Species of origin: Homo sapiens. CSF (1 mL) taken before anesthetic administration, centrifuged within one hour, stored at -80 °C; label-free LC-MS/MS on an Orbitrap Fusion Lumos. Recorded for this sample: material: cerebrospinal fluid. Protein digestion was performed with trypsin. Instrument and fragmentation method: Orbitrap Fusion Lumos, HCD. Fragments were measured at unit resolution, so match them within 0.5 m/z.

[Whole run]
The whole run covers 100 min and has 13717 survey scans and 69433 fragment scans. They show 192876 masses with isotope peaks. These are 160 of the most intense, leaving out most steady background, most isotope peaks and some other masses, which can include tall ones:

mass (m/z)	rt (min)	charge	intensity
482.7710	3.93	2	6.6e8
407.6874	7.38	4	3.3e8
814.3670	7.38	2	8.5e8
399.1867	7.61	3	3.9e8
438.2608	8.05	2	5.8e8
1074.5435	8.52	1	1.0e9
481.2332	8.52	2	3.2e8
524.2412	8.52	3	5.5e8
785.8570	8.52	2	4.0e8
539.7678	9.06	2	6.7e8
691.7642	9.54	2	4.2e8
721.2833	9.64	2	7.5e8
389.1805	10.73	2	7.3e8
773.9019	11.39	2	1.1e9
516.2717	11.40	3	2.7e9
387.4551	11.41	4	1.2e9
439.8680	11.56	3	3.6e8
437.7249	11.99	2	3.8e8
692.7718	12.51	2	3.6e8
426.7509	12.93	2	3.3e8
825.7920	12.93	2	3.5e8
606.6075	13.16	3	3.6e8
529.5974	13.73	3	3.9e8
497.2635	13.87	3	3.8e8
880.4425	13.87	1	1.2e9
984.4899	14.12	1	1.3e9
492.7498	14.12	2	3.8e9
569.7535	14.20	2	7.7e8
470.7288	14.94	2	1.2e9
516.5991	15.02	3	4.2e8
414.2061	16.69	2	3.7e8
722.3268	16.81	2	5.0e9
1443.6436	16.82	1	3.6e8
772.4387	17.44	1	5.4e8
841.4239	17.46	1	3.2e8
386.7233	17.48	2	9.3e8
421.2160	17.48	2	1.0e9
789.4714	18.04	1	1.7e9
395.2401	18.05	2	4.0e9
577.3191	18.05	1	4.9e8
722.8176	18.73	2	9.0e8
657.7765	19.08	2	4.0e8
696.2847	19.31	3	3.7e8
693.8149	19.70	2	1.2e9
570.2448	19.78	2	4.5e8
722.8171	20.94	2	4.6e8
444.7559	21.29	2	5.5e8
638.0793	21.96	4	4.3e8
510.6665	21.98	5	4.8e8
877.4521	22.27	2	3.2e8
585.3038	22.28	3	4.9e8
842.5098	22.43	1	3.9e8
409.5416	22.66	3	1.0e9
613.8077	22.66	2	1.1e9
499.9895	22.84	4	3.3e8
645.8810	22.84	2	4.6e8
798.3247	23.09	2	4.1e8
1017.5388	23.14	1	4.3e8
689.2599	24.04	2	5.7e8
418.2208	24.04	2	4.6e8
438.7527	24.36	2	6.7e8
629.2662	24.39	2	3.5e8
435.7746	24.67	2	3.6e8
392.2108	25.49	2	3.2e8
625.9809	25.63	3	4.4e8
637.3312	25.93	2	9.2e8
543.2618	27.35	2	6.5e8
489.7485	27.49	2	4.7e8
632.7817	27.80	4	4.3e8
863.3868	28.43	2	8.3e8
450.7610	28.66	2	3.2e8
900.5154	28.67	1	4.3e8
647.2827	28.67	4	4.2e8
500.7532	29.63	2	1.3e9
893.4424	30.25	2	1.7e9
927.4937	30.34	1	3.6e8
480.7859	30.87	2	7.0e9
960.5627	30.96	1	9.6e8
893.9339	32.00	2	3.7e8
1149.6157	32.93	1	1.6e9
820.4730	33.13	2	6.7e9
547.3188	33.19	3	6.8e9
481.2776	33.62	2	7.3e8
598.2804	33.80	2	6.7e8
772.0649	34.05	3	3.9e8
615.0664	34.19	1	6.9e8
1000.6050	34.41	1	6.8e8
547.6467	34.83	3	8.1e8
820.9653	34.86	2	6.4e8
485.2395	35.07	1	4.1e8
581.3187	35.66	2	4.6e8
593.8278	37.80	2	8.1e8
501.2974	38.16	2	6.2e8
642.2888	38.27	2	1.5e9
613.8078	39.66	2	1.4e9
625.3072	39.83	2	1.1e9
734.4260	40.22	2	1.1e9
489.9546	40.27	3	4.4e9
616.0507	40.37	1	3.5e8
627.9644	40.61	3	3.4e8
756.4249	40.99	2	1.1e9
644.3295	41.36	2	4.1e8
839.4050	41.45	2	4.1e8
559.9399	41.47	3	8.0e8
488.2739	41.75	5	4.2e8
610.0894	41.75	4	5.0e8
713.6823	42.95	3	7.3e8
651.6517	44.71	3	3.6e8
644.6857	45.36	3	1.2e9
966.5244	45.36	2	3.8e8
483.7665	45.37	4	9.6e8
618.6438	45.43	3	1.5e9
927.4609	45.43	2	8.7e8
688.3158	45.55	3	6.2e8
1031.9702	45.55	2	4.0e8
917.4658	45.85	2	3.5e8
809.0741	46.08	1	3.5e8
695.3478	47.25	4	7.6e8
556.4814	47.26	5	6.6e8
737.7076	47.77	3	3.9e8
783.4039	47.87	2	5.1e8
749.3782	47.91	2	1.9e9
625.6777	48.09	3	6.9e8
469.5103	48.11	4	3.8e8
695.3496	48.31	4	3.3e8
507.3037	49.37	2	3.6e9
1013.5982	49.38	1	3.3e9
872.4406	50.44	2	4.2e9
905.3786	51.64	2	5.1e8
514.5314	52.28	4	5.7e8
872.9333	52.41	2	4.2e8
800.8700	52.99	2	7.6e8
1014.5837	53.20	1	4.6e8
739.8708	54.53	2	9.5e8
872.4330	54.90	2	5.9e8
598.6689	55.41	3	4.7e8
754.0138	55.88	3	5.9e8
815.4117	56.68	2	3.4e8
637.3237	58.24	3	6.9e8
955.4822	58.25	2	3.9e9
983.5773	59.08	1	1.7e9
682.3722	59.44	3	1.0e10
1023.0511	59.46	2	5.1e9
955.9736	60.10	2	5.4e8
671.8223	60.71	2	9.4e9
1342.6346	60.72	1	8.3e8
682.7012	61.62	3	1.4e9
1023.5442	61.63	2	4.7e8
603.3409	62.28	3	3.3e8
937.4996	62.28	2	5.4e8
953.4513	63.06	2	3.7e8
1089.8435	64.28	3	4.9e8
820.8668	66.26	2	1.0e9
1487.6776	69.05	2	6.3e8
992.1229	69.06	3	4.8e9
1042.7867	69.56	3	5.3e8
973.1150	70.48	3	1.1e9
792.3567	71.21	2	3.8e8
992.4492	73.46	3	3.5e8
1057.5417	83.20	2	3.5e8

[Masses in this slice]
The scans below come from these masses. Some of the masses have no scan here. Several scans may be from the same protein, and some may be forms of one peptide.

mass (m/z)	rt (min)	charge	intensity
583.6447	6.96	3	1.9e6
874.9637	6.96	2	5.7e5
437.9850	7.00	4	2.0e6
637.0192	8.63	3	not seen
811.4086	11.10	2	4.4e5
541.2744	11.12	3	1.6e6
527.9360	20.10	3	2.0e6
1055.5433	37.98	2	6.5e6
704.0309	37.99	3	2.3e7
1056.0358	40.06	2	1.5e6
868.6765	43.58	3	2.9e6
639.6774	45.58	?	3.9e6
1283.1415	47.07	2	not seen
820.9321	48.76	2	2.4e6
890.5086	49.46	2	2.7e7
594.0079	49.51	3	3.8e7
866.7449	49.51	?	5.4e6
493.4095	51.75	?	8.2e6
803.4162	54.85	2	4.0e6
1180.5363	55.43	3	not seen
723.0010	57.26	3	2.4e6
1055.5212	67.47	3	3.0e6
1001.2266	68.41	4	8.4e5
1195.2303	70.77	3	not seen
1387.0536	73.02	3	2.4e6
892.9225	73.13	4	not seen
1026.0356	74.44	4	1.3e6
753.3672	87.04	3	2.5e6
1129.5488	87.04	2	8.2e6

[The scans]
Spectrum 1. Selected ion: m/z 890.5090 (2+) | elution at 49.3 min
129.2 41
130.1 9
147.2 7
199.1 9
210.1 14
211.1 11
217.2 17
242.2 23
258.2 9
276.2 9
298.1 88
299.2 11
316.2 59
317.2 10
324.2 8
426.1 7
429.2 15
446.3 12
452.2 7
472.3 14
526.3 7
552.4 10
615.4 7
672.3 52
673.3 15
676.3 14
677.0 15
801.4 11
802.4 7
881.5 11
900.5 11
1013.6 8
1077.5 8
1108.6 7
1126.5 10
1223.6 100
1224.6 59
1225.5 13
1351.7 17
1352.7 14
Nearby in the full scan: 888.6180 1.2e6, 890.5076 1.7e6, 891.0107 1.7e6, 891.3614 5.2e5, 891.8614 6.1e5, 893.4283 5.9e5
Best match: DTVIKPLLVEPEGLEK
ID confidence: 0.99
Protein: Alpha-2-macroglobulin (A2M, P01023)
Fragment matches:
| m/z | ion |
|---|---|
| 147.2 | y1 |
| 276.2 | y2 |
| 446.3 | y4 |
| 672.3 | y6 |
| 801.4 | y7 |
| 900.5 | y8 |
| 1013.6 | y9 |
| 1126.5 | y10 |
| 1223.6 | y11 |
| 1351.7 | y12 |
| 676.3 | y12^2 |
| 217.2 | b2 |
| 316.2 | b3 |
| 429.2 | b4 |
| 129.2 | y1-H2O |
| 258.2 | y2-H2O |
| 199.1 | b2-H2O |
| 298.1 | b3-H2O |
| 881.5 | prec-H2O^2 |
| 673.3 | y6 M+1 |
| 802.4 | y7 M+1 |
| 1224.6 | y11 M+1 |
| 1352.7 | y12 M+1 |

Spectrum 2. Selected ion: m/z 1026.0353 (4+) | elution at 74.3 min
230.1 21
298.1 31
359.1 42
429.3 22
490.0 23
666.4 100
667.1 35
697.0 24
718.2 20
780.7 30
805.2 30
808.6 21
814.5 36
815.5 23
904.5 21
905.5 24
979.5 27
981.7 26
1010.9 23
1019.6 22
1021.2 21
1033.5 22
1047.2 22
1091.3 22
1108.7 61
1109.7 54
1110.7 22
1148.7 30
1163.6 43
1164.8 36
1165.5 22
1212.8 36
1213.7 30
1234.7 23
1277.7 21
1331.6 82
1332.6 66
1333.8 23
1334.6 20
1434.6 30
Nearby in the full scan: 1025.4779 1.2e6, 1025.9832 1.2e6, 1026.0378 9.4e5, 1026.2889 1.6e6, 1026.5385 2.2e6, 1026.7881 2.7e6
Best match: DTVIKPLLVEPEGLEKETTFNSLLCPSGGEVSEELSLK
ID confidence: 0.90
Protein: Alpha-2-macroglobulin (A2M, P01023)
Fragment matches:
| m/z | ion |
|---|---|
| 805.2 | y7 |
| 904.5 | y8 |
| 1033.5 | y9 |
| 1331.6 | y13 |
| 666.4 | y13^2 |
| 1434.6 | y14 |
| 429.3 | b4 |
| 979.5 | b9 |
| 1108.7 | b10 |
| 1047.2 | b19^2 |
| 814.5 | b22^3 |
| 1277.7 | b23^2 |
| 298.1 | b3-H2O |
| 718.2 | y6 or y14^2 |
| 1234.7 | y12 or y23^2 |
| 1109.7 | b10 M+1 |
| 1332.6 | y13 M+1 |

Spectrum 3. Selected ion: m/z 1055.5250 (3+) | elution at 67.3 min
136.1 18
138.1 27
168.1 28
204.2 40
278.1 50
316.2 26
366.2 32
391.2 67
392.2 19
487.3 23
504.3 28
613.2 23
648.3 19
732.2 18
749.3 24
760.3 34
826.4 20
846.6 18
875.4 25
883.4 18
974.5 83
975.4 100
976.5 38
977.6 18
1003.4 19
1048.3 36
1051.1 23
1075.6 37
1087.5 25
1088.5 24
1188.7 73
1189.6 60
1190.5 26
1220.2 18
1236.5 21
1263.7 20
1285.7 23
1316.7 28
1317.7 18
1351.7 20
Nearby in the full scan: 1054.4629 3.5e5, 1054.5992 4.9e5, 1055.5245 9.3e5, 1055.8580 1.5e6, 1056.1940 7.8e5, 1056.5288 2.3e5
Best match: YNILPEKEEFPFALGVQTLPQTC[Carbamidomethyl]DEPK picked at isotope +1
ID confidence: 0.70
Lower-ranked matches: YNILPEKEEFPFALGVQTLPQ[Deamidated]TC[Carbamidomethyl]DEPK, probability 0.15; YNILPEKEEFPFALGVQ[Deamidated]TLPQTC[Carbamidomethyl]DEPK, probability 0.05; something else, probability 0.10
Protein: Alpha-2-macroglobulin (A2M, P01023)
Fragment matches (best match):
| m/z | ion |
|---|---|
| 648.3 | y5 |
| 749.3 | y6 |
| 974.5 | y8 |
| 1087.5 | y9 |
| 1188.7 | y10 |
| 1316.7 | y11 |
| 278.1 | b2 |
| 391.2 | b3 |
| 504.3 | b4 |
| 1263.7 | b10 |
| 846.6 | b14^2 |
| 875.4 | b15^2 |
| 732.2 | y6-NH3 |
| 487.3 | b4-NH3 |
| 136.1 | Imm-Y |
| 392.2 | b3 M+1 |
| 1189.6 | y10 M+1 |
| 1317.7 | y11 M+1 |

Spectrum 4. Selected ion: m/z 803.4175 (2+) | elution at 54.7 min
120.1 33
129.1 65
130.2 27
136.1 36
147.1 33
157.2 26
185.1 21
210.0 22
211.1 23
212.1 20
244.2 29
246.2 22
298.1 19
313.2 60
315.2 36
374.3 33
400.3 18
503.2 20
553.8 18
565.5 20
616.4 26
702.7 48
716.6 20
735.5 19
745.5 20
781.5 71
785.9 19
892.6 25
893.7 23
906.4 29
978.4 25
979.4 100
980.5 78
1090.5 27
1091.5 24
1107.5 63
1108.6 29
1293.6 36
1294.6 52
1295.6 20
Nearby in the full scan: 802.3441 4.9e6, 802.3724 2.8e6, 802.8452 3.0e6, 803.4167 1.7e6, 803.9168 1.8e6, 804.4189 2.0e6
Best match: IAQWQSFQ[Deamidated]LEGGLK
ID confidence: 0.99
Protein: Alpha-2-macroglobulin (A2M, P01023)
Fragment matches:
| m/z | ion |
|---|---|
| 147.1 | y1 |
| 374.3 | y4 |
| 503.2 | y5 |
| 616.4 | y6 |
| 745.5 | y7 |
| 892.6 | y8 |
| 979.4 | y9 |
| 1107.5 | y10 |
| 1293.6 | y11 |
| 185.1 | b2 |
| 313.2 | b3 |
| 129.1 | y1-H2O |
| 1090.5 | y10-NH3 |
| 157.2 | a2 |
| 120.1 | Imm-F |
| 980.5 | y9 M+1 |
| 1108.6 | y10 M+1 |

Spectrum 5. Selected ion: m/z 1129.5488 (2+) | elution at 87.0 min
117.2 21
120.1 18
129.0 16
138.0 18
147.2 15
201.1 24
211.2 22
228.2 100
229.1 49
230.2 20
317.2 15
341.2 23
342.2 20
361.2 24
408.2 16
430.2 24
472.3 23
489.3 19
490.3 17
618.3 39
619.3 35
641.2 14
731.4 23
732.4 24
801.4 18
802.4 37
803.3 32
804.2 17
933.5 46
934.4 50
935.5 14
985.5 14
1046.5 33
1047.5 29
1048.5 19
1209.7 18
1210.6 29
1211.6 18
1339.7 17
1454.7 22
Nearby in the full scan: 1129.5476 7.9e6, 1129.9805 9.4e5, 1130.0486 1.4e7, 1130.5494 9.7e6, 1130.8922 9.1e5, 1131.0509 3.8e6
Best match: VQLSNDFDEYIMAIEQ[Deamidated]TIK
ID confidence: 0.90
Protein: Complement C3 (C3, P01024)
Fragment matches:
| m/z | ion |
|---|---|
| 147.2 | y1 |
| 361.2 | y3 |
| 490.3 | y4 |
| 619.3 | y5 |
| 732.4 | y6 |
| 934.4 | y8 |
| 1047.5 | y9 |
| 1210.6 | y10 |
| 1339.7 | y11 |
| 1454.7 | y12 |
| 801.4 | y13^2 |
| 228.2 | b2 |
| 341.2 | b3 |
| 129.0 | y1-H2O |
| 472.3 | y4-H2O |
| 211.2 | b2-NH3 |
| 120.1 | Imm-F |
| 935.5 | y8 M+1 |

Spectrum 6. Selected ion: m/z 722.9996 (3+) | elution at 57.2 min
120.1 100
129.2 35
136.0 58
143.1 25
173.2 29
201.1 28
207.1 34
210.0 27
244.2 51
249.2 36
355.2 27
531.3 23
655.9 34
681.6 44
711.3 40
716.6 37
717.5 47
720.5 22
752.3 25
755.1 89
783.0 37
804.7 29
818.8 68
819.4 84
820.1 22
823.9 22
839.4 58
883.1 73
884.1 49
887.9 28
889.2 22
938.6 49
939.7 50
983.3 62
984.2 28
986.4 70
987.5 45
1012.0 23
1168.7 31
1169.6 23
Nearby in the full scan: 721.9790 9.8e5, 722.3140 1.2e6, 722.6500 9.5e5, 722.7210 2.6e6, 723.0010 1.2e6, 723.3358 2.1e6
Best match: AYYENSPQ[Deamidated]QVFSTEFEVK
ID confidence: 0.30
Lower-ranked matches: AYYENSPQQ[Deamidated]VFSTEFEVK, probability 0.25; something else, probability 0.45
The peaks do not settle the modification site.
Protein: Complement C3 (C3, P01024), if the peptide is right
Fragment matches (best match):
| m/z | ion |
|---|---|
| 752.3 | y6 |
| 839.4 | y7 |
| 986.4 | y8 |
| 720.5 | y12^2 |
| 129.2 | y1-H2O |
| 655.9 | b11-H2O^2 |
| 887.9 | b15-H2O^2 |
| 207.1 | a2 |
| 120.1 | Imm-F |
| 136.0 | Imm-Y |
| 987.5 | y8 M+1 |

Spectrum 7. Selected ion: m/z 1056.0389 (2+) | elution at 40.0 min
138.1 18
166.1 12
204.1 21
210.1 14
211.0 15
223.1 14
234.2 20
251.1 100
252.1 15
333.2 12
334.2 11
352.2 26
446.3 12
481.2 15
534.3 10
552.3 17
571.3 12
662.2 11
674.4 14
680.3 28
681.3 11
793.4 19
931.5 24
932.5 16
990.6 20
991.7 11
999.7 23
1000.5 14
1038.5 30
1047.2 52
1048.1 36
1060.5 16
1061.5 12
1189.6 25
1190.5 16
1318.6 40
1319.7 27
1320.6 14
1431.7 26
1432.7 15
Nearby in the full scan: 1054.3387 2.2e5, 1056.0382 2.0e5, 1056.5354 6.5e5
Best match: LHTEAQIQ[Deamidated]EEGTVVELTGR
ID confidence: 0.90
Protein: Alpha-2-macroglobulin (A2M, P01023)
Fragment matches:
| m/z | ion |
|---|---|
| 333.2 | y3 |
| 446.3 | y4 |
| 674.4 | y6 |
| 931.5 | y9 |
| 1060.5 | y10 |
| 1189.6 | y11 |
| 1318.6 | y12 |
| 1431.7 | y13 |
| 999.7 | y18^2 |
| 251.1 | b2 |
| 352.2 | b3 |
| 481.2 | b4 |
| 552.3 | b5 |
| 680.3 | b6 |
| 793.4 | b7 |
| 990.6 | y18-H2O^2 |
| 534.3 | b5-H2O |
| 662.2 | b6-H2O |
| 223.1 | a2 |
| 1047.2 | prec-H2O^2 |
| 681.3 | b6 M+1 |
| 932.5 | y9 M+1 |
| 1061.5 | y10 M+1 |
| 1190.5 | y11 M+1 |
| 1319.7 | y12 M+1 |
| 1432.7 | y13 M+1 |

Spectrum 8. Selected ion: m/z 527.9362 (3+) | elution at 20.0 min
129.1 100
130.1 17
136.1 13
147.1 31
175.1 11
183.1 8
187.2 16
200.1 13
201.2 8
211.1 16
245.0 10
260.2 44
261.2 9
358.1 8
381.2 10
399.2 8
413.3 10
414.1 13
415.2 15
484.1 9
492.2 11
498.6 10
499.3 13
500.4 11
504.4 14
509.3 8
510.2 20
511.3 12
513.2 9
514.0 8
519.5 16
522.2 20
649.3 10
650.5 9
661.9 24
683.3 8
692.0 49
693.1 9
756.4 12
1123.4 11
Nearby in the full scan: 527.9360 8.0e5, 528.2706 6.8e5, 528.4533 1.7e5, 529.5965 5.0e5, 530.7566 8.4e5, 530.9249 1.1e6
Best match: AKDQ[Deamidated]LTC[Carbamidomethyl]NKFDLK
ID confidence: 0.70
Lower-ranked matches: AKDQLTC[Carbamidomethyl]N[Deamidated]KFDLK, probability 0.20
The peaks do not settle the modification site.
Protein: Complement C3 (C3, P01024)
Fragment matches (best match):
| m/z | ion |
|---|---|
| 147.1 | y1 |
| 260.2 | y2 |
| 522.2 | y4 |
| 513.2 | y8^2 |
| 692.0 | y11^2 |
| 200.1 | b2 |
| 661.9 | b11^2 |
| 129.1 | y1-H2O |
| 358.1 | y3-NH3 |
| 183.1 | b2-NH3 |

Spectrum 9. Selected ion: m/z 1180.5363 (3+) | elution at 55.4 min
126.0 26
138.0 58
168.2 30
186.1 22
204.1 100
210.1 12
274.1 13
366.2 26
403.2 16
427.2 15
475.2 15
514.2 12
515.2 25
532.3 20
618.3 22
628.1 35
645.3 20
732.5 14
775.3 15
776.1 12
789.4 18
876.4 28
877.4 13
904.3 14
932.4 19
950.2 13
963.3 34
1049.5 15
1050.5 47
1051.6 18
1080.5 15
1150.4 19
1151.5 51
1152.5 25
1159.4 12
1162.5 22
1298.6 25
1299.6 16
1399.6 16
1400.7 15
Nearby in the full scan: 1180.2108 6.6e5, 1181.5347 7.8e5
Best match: ADIGC[Carbamidomethyl]TPGSGKDYAGVFSDAGLTFTSSSGQQ[Deamidated]TAQR picked at isotope +1
ID confidence: 0.50
Lower-ranked matches: ADIGC[Carbamidomethyl]TPGSGKDYAGVFSDAGLTFTSSSGQ[Deamidated]QTAQR picked at isotope +1, probability 0.30; something else, probability 0.20
Protein: Complement C3 (C3, P01024)
Fragment matches (best match):
| m/z | ion |
|---|---|
| 475.2 | y4 |
| 732.5 | y6 |
| 789.4 | y7 |
| 876.4 | y8 |
| 963.3 | y9 |
| 1050.5 | y10 |
| 1151.5 | y11 |
| 1298.6 | y12 |
| 1399.6 | y13 |
| 1080.5 | y32^3 |
| 618.3 | b6 |
| 1159.4 | b12 |
| 775.3 | b16^2 |
| 950.2 | b19^2 |
| 877.4 | y8 M+1 |
| 1051.6 | y10 M+1 |
| 1152.5 | y11 M+1 |
| 1299.6 | y12 M+1 |
| 1400.7 | y13 M+1 |

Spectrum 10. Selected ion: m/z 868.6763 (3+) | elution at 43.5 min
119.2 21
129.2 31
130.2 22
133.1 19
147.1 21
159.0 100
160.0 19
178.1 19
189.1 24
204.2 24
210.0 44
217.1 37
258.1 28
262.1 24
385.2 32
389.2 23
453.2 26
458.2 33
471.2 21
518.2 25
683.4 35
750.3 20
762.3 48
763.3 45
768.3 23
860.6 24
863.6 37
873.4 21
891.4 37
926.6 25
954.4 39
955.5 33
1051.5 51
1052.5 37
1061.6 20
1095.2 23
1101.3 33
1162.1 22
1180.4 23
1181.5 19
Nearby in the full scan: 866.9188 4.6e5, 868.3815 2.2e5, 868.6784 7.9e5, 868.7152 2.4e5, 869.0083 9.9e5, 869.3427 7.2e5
Best match: DTWVEHWPEEDEC[Carbamidomethyl]Q[Deamidated]DEENQK
ID confidence: 0.95
Protein: Complement C3 (C3, P01024)
Fragment matches:
| m/z | ion |
|---|---|
| 147.1 | y1 |
| 389.2 | y3 |
| 518.2 | y4 |
| 762.3 | y6 |
| 891.4 | y7 |
| 1180.4 | y9 |
| 1101.3 | y17^2 |
| 217.1 | b2 |
| 768.3 | b6 |
| 954.4 | b7 |
| 129.2 | y1-H2O |
| 258.1 | y2-NH3 |
| 873.4 | y7-H2O |
| 750.3 | b6-H2O |
| 189.1 | a2 |
| 385.2 | b3-H2O or b6^2 |
| 1051.5 | b8 or y8 |
| 159.0 | Imm-W |
| 1181.5 | y9 M+1 |

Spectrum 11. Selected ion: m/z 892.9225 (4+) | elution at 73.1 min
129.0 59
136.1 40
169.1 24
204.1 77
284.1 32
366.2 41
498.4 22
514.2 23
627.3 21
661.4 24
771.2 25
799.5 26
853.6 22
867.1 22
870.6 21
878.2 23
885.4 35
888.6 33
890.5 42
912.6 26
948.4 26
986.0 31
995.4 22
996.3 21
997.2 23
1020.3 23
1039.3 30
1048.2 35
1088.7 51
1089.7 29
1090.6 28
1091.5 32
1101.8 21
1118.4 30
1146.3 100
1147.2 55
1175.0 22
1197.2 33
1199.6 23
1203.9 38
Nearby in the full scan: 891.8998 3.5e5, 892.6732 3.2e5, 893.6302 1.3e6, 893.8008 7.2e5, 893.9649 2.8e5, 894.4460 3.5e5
Best match: HNVYIN[Deamidated]GITYTPVSSTNEKDMYSFLEDMGLK picked at isotope +1
ID confidence: 0.80
Lower-ranked matches: HNVYIN[Deamidated]GITYTPVSSTN[Deamidated]EKDMYSFLEDMGLK, probability 0.10
The 1 Da shift has two readings: isotope or deamidation.
Protein: Alpha-2-macroglobulin (A2M, P01023)
Fragment matches (best match):
| m/z | ion |
|---|---|
| 853.6 | y14^2 |
| 1048.2 | y18^2 |
| 1146.3 | y20^2 |
| 514.2 | b4 |
| 627.3 | b5 |
| 799.5 | b7 |
| 912.6 | b8 |
| 1118.4 | b20^2 |
| 129.0 | y1-H2O |
| 1039.3 | y9 or y18-H2O^2 |
| 1175.0 | b21-H2O^2 or b21-NH3^2 |
| 888.6 | prec-H2O^4 |
| 136.1 | Imm-Y |

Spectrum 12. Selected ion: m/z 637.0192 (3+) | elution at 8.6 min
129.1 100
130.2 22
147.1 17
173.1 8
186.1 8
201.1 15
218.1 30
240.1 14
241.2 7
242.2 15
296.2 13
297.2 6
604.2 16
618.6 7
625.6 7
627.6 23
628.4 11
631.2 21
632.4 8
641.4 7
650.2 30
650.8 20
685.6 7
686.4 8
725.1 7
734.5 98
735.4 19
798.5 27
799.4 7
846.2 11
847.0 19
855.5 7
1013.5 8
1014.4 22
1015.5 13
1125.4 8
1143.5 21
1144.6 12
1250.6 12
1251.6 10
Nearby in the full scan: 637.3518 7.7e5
Best match: VTIKPAPETEKRPQ[Deamidated]DAK
ID confidence: 0.85
Lower-ranked matches: something else, probability 0.15
Protein: Complement C3 (C3, P01024)
Fragment matches:
| m/z | ion |
|---|---|
| 147.1 | y1 |
| 218.1 | y2 |
| 650.2 | y11^2 |
| 734.5 | y13^2 |
| 798.5 | y14^2 |
| 604.2 | y16^3 |
| 201.1 | b2 |
| 129.1 | y1-H2O |
| 641.4 | y11-H2O^2 |
| 296.2 | b3-H2O |
| 173.1 | a2 |
| 846.2 | b15^2 or y15-H2O^2 |
| 631.2 | prec-H2O^3 |

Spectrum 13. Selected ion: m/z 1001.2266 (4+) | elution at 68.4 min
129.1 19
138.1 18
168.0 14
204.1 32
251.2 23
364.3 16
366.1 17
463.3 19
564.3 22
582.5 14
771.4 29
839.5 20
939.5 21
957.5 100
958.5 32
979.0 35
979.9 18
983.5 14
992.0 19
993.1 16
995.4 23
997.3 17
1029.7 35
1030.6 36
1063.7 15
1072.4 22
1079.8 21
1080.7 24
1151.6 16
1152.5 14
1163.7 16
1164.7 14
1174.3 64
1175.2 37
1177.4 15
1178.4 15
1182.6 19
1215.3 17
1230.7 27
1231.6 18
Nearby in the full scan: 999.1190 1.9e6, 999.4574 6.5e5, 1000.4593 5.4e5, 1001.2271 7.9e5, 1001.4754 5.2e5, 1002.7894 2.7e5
Best match: HLIVTPSGC[Carbamidomethyl]GEQN[Deamidated]M[Oxidation]IGMTPTVIAVHYLDETEQWEK picked at isotope +1
ID confidence: 0.65
Lower-ranked matches: HLIVTPSGC[Carbamidomethyl]GEQ[Deamidated]NM[Oxidation]IGMTPTVIAVHYLDETEQWEK picked at isotope +1, probability 0.25
Protein: Complement C3 (C3, P01024)
Fragment matches (best match):
| m/z | ion |
|---|---|
| 1029.7 | y17^2 |
| 1174.3 | y20^2 |
| 1230.7 | y21^2 |
| 251.2 | b2 |
| 364.3 | b3 |
| 463.3 | b4 |
| 564.3 | b5 |
| 1151.6 | b11 |
| 771.4 | b14^2 |
| 129.1 | y1-H2O |
| 1177.4 | y9 or b22^2 |
| 1152.5 | b11 M+1 |

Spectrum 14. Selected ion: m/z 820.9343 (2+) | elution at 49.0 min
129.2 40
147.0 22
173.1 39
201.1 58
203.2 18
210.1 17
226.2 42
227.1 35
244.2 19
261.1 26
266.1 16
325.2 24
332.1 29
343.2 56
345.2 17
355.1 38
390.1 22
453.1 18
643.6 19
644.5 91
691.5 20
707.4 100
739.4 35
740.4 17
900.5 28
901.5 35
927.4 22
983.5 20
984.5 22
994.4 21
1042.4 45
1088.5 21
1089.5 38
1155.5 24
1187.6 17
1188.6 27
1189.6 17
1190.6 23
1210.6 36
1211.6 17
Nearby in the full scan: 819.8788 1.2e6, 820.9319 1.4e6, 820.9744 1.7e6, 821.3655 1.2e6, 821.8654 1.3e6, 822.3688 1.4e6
Best match: TVMVNIEN[Deamidated]PEGIPVK
ID confidence: 0.70
Lower-ranked matches: TVMVN[Deamidated]IENPEGIPVK, probability 0.10; something else, probability 0.20
The peaks do not settle the modification site.
Protein: Complement C3 (C3, P01024), if the peptide is right
Fragment matches (best match):
| m/z | ion |
|---|---|
| 147.0 | y1 |
| 343.2 | y3 |
| 739.4 | y7 |
| 983.5 | y9 |
| 1210.6 | y11 |
| 201.1 | b2 |
| 332.1 | b3 |
| 129.2 | y1-H2O |
| 325.2 | y3-H2O |
| 173.1 | a2 |
| 740.4 | y7 M+1 |
| 1211.6 | y11 M+1 |

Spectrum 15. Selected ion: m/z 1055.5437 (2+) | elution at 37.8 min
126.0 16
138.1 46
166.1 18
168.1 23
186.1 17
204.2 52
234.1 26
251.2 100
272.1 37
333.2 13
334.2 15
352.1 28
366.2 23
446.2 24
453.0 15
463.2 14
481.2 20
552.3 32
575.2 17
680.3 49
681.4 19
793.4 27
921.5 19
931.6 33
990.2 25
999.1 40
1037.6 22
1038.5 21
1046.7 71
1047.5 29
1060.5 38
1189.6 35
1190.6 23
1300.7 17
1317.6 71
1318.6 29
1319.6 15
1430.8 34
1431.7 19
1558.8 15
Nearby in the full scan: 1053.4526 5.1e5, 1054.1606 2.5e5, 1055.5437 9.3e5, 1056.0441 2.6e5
Relative to scan 7, the neutral mass is about 0.99 Da lighter. Shared peaks include scan 7's b5, b6, b7, y3, y4, y9, y10 and y11.
Best match: LHTEAQIQEEGTVVELTGR
ID confidence: 0.99
Protein: Alpha-2-macroglobulin (A2M, P01023)
Fragment matches:
| m/z | ion |
|---|---|
| 333.2 | y3 |
| 446.2 | y4 |
| 575.2 | y5 |
| 931.6 | y9 |
| 1060.5 | y10 |
| 1189.6 | y11 |
| 1317.6 | y12 |
| 1430.8 | y13 |
| 1558.8 | y14 |
| 999.1 | y18^2 |
| 251.2 | b2 |
| 352.1 | b3 |
| 481.2 | b4 |
| 552.3 | b5 |
| 680.3 | b6 |
| 793.4 | b7 |
| 921.5 | b8 |
| 1300.7 | y12-NH3 |
| 990.2 | y18-H2O^2 |
| 234.1 | b2-NH3 |
| 334.2 | b3-H2O |
| 463.2 | b4-H2O |
| 1046.7 | prec-H2O^2 |
| 681.4 | b6 M+1 |
| 1190.6 | y11 M+1 |
| 1318.6 | y12 M+1 |
| 1431.7 | y13 M+1 |

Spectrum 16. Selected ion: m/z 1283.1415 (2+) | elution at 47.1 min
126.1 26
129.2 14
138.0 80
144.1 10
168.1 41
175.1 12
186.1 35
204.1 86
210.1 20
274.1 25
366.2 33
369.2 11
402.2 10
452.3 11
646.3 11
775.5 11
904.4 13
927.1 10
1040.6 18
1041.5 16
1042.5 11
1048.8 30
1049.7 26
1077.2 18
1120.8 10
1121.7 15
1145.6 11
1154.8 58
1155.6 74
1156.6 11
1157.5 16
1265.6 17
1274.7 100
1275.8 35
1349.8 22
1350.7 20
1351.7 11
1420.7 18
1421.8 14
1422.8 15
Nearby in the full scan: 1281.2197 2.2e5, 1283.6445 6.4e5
Best match: QKPDGVFQEDAPVIHQ[Deamidated]EMIGGLR
ID confidence: 0.60
Lower-ranked matches: QKPDGVFQ[Deamidated]EDAPVIHQEMIGGLR, probability 0.20; something else, probability 0.20
The peaks do not settle the modification site.
Protein: Complement C3 (C3, P01024), if the peptide is right
Fragment matches (best match):
| m/z | ion |
|---|---|
| 175.1 | y1 |
| 402.2 | y4 |
| 646.3 | y6 |
| 775.5 | y7 |
| 904.4 | y8 |
| 1154.8 | y10 |
| 452.3 | b4-NH3 |

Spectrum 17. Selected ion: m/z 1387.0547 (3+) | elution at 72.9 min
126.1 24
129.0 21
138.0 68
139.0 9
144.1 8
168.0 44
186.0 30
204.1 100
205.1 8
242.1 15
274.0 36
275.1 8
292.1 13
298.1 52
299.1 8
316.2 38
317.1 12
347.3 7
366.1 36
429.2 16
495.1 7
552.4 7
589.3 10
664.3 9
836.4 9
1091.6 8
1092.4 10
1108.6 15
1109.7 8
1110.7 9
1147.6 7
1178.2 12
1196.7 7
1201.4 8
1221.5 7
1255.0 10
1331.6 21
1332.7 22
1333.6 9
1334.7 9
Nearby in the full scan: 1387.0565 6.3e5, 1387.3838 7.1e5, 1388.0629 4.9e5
Best match: DTVIKPLLVEPEGLEKETTFNSLLC[Carbamidomethyl]PSGGEVSEELSLK picked at isotope +1
ID confidence: 0.55
Lower-ranked matches: something else, probability 0.45
Protein: Alpha-2-macroglobulin (A2M, P01023), if the peptide is right
Fragment matches:
| m/z | ion |
|---|---|
| 347.3 | y3 |
| 589.3 | y5 |
| 1147.6 | y11 |
| 1331.6 | y13 |
| 1201.4 | y33^3 |
| 316.2 | b3 |
| 429.2 | b4 |
| 1108.6 | b10 |
| 1221.5 | b22^2 |
| 129.0 | y1-H2O |
| 242.1 | y2-H2O |
| 298.1 | b3-H2O |
| 1091.6 | b10-NH3 |
| 1109.7 | b10 M+1 |

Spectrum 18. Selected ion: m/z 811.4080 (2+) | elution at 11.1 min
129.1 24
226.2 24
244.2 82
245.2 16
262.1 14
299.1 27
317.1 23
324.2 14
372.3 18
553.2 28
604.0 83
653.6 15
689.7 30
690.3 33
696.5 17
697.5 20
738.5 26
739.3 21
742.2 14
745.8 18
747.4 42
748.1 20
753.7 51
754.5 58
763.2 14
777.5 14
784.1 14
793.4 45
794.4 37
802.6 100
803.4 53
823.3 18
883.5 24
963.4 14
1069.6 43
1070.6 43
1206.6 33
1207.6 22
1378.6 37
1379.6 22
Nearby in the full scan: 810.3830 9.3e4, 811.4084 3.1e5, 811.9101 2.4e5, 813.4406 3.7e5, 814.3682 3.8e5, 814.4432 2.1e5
Best match: DNSVHWERPQ[Deamidated]KPK
ID confidence: 0.95
Protein: Alpha-2-macroglobulin (A2M, P01023)
Fragment matches:
| m/z | ion |
|---|---|
| 244.2 | y2 |
| 372.3 | y3 |
| 754.5 | y6 |
| 883.5 | y7 |
| 1069.6 | y8 |
| 1206.6 | y9 |
| 604.0 | y9^2 |
| 653.6 | y10^2 |
| 753.7 | y12^2 |
| 317.1 | b3 |
| 553.2 | b5 |
| 739.3 | b6 |
| 1378.6 | b11 |
| 690.3 | b11^2 |
| 738.5 | b12^2 |
| 129.1 | y1-H2O |
| 226.2 | y2-H2O |
| 299.1 | b3-H2O |
| 802.6 | prec-H2O^2 |
| 1207.6 | y9 M+1 |
| 1379.6 | b11 M+1 |

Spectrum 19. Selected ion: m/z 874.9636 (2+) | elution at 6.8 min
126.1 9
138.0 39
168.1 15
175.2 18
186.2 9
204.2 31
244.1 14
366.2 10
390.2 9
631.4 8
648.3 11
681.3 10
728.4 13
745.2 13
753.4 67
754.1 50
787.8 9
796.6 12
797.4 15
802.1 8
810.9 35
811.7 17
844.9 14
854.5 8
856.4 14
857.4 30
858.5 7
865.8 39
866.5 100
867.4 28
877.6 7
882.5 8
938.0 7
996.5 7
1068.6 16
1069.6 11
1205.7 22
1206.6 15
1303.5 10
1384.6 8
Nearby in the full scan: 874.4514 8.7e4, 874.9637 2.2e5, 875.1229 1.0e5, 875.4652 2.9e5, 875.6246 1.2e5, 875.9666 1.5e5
Best match: KDNSVHWERPQKPK
ID confidence: 0.99
Protein: Alpha-2-macroglobulin (A2M, P01023)
Fragment matches:
| m/z | ion |
|---|---|
| 753.4 | y6 |
| 882.5 | y7 |
| 1068.6 | y8 |
| 1205.7 | y9 |
| 810.9 | y13^2 |
| 681.3 | b6 |
| 996.5 | b8 |
| 244.1 | y2 or b2 |
| 865.8 | prec-H2O^2 |
| 1069.6 | y8 M+1 |
| 1206.6 | y9 M+1 |

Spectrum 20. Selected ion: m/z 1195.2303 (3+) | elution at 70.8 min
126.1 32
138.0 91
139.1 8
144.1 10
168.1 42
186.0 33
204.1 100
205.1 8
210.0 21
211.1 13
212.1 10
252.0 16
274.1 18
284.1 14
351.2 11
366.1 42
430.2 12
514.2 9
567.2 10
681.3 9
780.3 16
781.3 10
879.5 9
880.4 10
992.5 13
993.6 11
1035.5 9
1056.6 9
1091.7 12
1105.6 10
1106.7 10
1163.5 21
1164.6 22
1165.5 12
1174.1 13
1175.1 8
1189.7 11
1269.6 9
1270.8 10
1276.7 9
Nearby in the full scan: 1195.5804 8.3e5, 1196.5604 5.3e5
Best match: HNVYINGITYTPVSSTNEKDMYSFLEDM[Oxidation]GLK picked at isotope +1
ID confidence: 0.30
Lower-ranked matches: HNVYINGITYTPVSSTN[Deamidated]EKDM[Oxidation]YSFLEDMGLK, probability 0.05; something else, probability 0.65
Protein: Alpha-2-macroglobulin (A2M, P01023), if the peptide is right
Fragment matches (best match):
| m/z | ion |
|---|---|
| 1105.6 | y19^2 |
| 252.0 | b2 |
| 351.2 | b3 |
| 514.2 | b4 |
| 1276.7 | b11 |
| 1174.1 | b21-H2O^2 |
| 780.3 | b7-H2O or b14^2 |

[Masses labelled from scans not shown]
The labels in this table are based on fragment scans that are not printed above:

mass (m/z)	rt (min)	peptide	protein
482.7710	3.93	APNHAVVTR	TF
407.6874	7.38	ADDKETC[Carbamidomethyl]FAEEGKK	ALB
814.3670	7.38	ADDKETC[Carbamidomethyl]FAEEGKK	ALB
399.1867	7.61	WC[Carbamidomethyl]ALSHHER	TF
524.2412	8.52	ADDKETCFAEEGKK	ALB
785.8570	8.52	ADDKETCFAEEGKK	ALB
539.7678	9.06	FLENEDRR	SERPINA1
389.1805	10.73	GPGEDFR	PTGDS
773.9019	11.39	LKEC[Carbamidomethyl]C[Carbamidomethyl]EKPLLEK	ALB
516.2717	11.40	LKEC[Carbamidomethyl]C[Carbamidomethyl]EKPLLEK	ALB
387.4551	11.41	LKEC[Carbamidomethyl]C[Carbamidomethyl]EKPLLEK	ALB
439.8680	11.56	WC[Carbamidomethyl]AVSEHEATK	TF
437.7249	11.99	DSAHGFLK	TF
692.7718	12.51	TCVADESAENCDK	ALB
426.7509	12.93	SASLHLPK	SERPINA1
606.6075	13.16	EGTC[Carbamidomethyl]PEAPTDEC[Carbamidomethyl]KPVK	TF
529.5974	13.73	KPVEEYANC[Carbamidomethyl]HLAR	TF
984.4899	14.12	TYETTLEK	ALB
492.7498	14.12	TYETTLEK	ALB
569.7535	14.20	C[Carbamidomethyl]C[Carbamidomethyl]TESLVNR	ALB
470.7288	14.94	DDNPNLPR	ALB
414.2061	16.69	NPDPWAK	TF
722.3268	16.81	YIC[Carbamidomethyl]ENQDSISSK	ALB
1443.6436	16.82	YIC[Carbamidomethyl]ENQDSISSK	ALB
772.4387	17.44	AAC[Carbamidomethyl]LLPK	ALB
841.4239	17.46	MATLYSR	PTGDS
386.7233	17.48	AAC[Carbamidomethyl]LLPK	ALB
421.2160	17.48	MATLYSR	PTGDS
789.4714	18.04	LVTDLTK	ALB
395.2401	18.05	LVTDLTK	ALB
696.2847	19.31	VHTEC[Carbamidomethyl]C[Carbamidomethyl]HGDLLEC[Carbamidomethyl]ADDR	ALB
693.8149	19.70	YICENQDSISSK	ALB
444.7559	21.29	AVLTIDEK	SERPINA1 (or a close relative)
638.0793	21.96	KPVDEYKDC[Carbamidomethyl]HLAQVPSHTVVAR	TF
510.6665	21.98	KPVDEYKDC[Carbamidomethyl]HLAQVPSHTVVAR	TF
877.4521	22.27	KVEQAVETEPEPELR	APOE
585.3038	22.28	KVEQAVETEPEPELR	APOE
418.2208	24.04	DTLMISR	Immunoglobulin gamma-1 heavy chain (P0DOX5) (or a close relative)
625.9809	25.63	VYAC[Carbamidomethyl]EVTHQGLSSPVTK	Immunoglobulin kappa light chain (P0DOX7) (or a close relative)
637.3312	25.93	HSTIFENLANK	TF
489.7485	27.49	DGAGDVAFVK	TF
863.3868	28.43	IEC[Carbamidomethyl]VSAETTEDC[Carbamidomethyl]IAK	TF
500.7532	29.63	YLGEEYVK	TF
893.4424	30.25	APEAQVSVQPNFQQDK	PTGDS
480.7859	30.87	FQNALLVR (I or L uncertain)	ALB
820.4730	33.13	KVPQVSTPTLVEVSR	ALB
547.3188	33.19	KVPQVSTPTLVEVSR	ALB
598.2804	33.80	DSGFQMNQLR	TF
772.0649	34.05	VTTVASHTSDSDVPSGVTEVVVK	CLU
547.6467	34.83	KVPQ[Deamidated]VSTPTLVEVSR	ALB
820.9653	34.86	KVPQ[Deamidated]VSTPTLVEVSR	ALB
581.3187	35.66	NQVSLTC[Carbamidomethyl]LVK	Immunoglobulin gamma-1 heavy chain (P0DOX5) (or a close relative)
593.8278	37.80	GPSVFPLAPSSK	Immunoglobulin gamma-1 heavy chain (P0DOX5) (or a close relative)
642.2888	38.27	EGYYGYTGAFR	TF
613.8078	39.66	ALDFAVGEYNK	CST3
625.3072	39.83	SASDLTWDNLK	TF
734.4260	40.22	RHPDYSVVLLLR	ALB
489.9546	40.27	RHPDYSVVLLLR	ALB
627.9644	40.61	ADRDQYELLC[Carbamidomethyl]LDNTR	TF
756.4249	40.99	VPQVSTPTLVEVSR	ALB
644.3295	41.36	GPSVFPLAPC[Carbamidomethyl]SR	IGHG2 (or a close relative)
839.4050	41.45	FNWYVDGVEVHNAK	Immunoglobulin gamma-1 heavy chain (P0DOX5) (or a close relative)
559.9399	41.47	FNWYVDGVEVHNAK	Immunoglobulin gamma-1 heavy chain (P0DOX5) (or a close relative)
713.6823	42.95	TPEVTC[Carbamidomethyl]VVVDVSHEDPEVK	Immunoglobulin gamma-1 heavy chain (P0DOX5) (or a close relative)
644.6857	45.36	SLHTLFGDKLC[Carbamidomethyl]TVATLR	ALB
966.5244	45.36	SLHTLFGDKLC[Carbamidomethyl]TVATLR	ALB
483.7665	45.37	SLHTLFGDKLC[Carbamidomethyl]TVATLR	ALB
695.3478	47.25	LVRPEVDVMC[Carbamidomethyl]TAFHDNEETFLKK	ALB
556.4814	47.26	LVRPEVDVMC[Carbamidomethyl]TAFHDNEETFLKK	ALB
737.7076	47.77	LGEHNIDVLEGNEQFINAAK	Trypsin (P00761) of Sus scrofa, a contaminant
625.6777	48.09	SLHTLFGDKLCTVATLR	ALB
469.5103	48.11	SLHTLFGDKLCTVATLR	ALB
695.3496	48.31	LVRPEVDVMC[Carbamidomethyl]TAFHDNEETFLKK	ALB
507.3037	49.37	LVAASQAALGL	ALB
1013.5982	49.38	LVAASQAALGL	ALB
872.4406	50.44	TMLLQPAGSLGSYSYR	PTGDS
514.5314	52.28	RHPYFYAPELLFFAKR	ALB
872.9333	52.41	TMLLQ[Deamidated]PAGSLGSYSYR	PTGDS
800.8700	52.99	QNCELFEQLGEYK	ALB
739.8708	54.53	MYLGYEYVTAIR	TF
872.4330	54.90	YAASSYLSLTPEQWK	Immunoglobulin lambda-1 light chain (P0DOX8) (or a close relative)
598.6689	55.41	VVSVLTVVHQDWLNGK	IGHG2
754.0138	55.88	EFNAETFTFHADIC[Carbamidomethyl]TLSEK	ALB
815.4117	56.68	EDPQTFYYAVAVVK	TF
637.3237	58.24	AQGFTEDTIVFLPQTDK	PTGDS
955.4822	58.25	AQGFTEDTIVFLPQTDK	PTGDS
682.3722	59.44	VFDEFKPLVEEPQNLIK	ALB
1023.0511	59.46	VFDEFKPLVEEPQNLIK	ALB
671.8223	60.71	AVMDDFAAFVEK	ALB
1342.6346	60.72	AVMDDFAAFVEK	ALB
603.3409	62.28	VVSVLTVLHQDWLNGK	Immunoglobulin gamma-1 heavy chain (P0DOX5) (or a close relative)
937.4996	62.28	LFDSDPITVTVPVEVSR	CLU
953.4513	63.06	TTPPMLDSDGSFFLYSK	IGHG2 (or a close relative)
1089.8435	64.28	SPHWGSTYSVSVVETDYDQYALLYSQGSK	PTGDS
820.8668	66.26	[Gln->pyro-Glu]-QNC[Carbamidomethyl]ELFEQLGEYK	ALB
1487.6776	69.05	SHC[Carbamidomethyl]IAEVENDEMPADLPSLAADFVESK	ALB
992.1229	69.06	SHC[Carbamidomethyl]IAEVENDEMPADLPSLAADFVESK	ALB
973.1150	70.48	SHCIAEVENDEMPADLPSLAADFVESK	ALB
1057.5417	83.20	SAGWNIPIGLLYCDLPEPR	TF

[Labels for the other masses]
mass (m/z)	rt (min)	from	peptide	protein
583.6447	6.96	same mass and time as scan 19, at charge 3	KDNSVHWERPQKPK	A2M
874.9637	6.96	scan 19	KDNSVHWERPQKPK	A2M
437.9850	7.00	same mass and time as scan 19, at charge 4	KDNSVHWERPQKPK	A2M
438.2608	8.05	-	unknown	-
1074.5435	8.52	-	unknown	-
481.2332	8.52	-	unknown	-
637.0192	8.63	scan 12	VTIKPAPETEKRPQ[Deamidated]DAK	C3
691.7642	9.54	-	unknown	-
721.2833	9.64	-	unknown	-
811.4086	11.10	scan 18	DNSVHWERPQ[Deamidated]KPK	A2M
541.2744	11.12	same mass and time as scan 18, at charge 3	DNSVHWERPQ[Deamidated]KPK	A2M
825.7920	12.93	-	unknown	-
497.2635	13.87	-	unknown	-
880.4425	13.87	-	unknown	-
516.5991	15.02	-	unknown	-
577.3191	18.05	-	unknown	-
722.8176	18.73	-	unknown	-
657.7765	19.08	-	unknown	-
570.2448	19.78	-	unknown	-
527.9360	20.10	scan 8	AKDQ[Deamidated]LTC[Carbamidomethyl]NKFDLK (site uncertain)	C3
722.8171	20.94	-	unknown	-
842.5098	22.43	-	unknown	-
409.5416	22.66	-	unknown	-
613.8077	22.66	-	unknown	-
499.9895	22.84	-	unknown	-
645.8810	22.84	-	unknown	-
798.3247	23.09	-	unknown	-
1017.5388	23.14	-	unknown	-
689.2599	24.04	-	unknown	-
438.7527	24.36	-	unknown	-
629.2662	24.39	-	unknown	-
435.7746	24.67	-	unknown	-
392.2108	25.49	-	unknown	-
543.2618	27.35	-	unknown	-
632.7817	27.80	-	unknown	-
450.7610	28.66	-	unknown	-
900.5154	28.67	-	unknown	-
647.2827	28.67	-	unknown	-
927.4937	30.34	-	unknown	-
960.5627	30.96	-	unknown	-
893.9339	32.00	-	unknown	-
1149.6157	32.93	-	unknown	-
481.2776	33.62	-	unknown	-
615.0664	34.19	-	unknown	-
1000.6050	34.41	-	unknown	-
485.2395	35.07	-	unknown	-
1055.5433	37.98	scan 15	LHTEAQIQEEGTVVELTGR	A2M
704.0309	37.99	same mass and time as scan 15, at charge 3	LHTEAQIQEEGTVVELTGR	A2M
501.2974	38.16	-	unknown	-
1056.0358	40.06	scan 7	LHTEAQIQ[Deamidated]EEGTVVELTGR	A2M
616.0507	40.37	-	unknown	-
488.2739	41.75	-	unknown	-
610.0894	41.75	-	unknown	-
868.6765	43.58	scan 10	DTWVEHWPEEDEC[Carbamidomethyl]Q[Deamidated]DEENQK	C3
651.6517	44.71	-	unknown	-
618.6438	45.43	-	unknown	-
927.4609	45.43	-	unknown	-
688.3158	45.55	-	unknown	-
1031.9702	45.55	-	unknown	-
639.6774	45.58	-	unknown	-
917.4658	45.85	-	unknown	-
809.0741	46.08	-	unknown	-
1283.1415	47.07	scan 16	QKPDGVFQEDAPVIHQ[Deamidated]EMIGGLR (uncertain)	C3, if the peptide is right
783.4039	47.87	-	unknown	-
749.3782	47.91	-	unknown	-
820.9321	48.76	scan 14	TVMVNIEN[Deamidated]PEGIPVK (uncertain)	C3, if the peptide is right
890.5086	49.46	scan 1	DTVIKPLLVEPEGLEK	A2M
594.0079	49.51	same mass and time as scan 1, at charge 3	DTVIKPLLVEPEGLEK	A2M
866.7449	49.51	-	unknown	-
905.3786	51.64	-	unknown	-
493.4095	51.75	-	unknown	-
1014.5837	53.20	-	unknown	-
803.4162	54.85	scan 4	IAQWQSFQ[Deamidated]LEGGLK	A2M
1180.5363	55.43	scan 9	ADIGC[Carbamidomethyl]TPGSGKDYAGVFSDAGLTFTSSSGQQ[Deamidated]TAQR picked at isotope +1 (uncertain)	C3
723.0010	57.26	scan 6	AYYENSPQ[Deamidated]QVFSTEFEVK (only a guess)	C3, if the peptide is right
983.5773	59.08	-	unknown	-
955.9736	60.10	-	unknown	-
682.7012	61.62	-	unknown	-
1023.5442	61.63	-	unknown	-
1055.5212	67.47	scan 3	YNILPEKEEFPFALGVQTLPQTC[Carbamidomethyl]DEPK picked at isotope +1 (modification uncertain)	A2M
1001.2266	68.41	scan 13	HLIVTPSGC[Carbamidomethyl]GEQN[Deamidated]M[Oxidation]IGMTPTVIAVHYLDETEQWEK picked at isotope +1 (uncertain)	C3
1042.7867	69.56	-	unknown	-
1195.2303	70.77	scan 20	HNVYINGITYTPVSSTNEKDMYSFLEDM[Oxidation]GLK picked at isotope +1 (only a guess)	A2M, if the peptide is right
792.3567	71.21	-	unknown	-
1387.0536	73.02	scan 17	DTVIKPLLVEPEGLEKETTFNSLLC[Carbamidomethyl]PSGGEVSEELSLK picked at isotope +1 (uncertain)	A2M, if the peptide is right
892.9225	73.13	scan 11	HNVYIN[Deamidated]GITYTPVSSTNEKDMYSFLEDMGLK picked at isotope +1 (uncertain)	A2M
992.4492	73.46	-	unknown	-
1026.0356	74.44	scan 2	DTVIKPLLVEPEGLEKETTFNSLLCPSGGEVSEELSLK	A2M
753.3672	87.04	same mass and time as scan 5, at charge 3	VQLSNDFDEYIMAIEQ[Deamidated]TIK	C3
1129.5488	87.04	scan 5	VQLSNDFDEYIMAIEQ[Deamidated]TIK	C3

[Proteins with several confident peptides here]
- Scans 1, 2, 3, 4, 7, 11, 15, 18 and 19: 8 peptides of Alpha-2-macroglobulin (A2M, P01023). These scans cover residues 175-188, 320-338, 646-676, 897-934, 1177-1190 and 1330-1356 of its 1474 residues. Scans 17 and 20 may belong here too.
- Scans 5, 8, 9, 10, 12 and 13: 6 peptides of Complement C3 (C3, P01024). These scans cover residues 623-657, 1002-1036, 1352-1381, 1552-1570 and 1625-1644 of its 1663 residues. Scans 6, 14 and 16 may belong here too.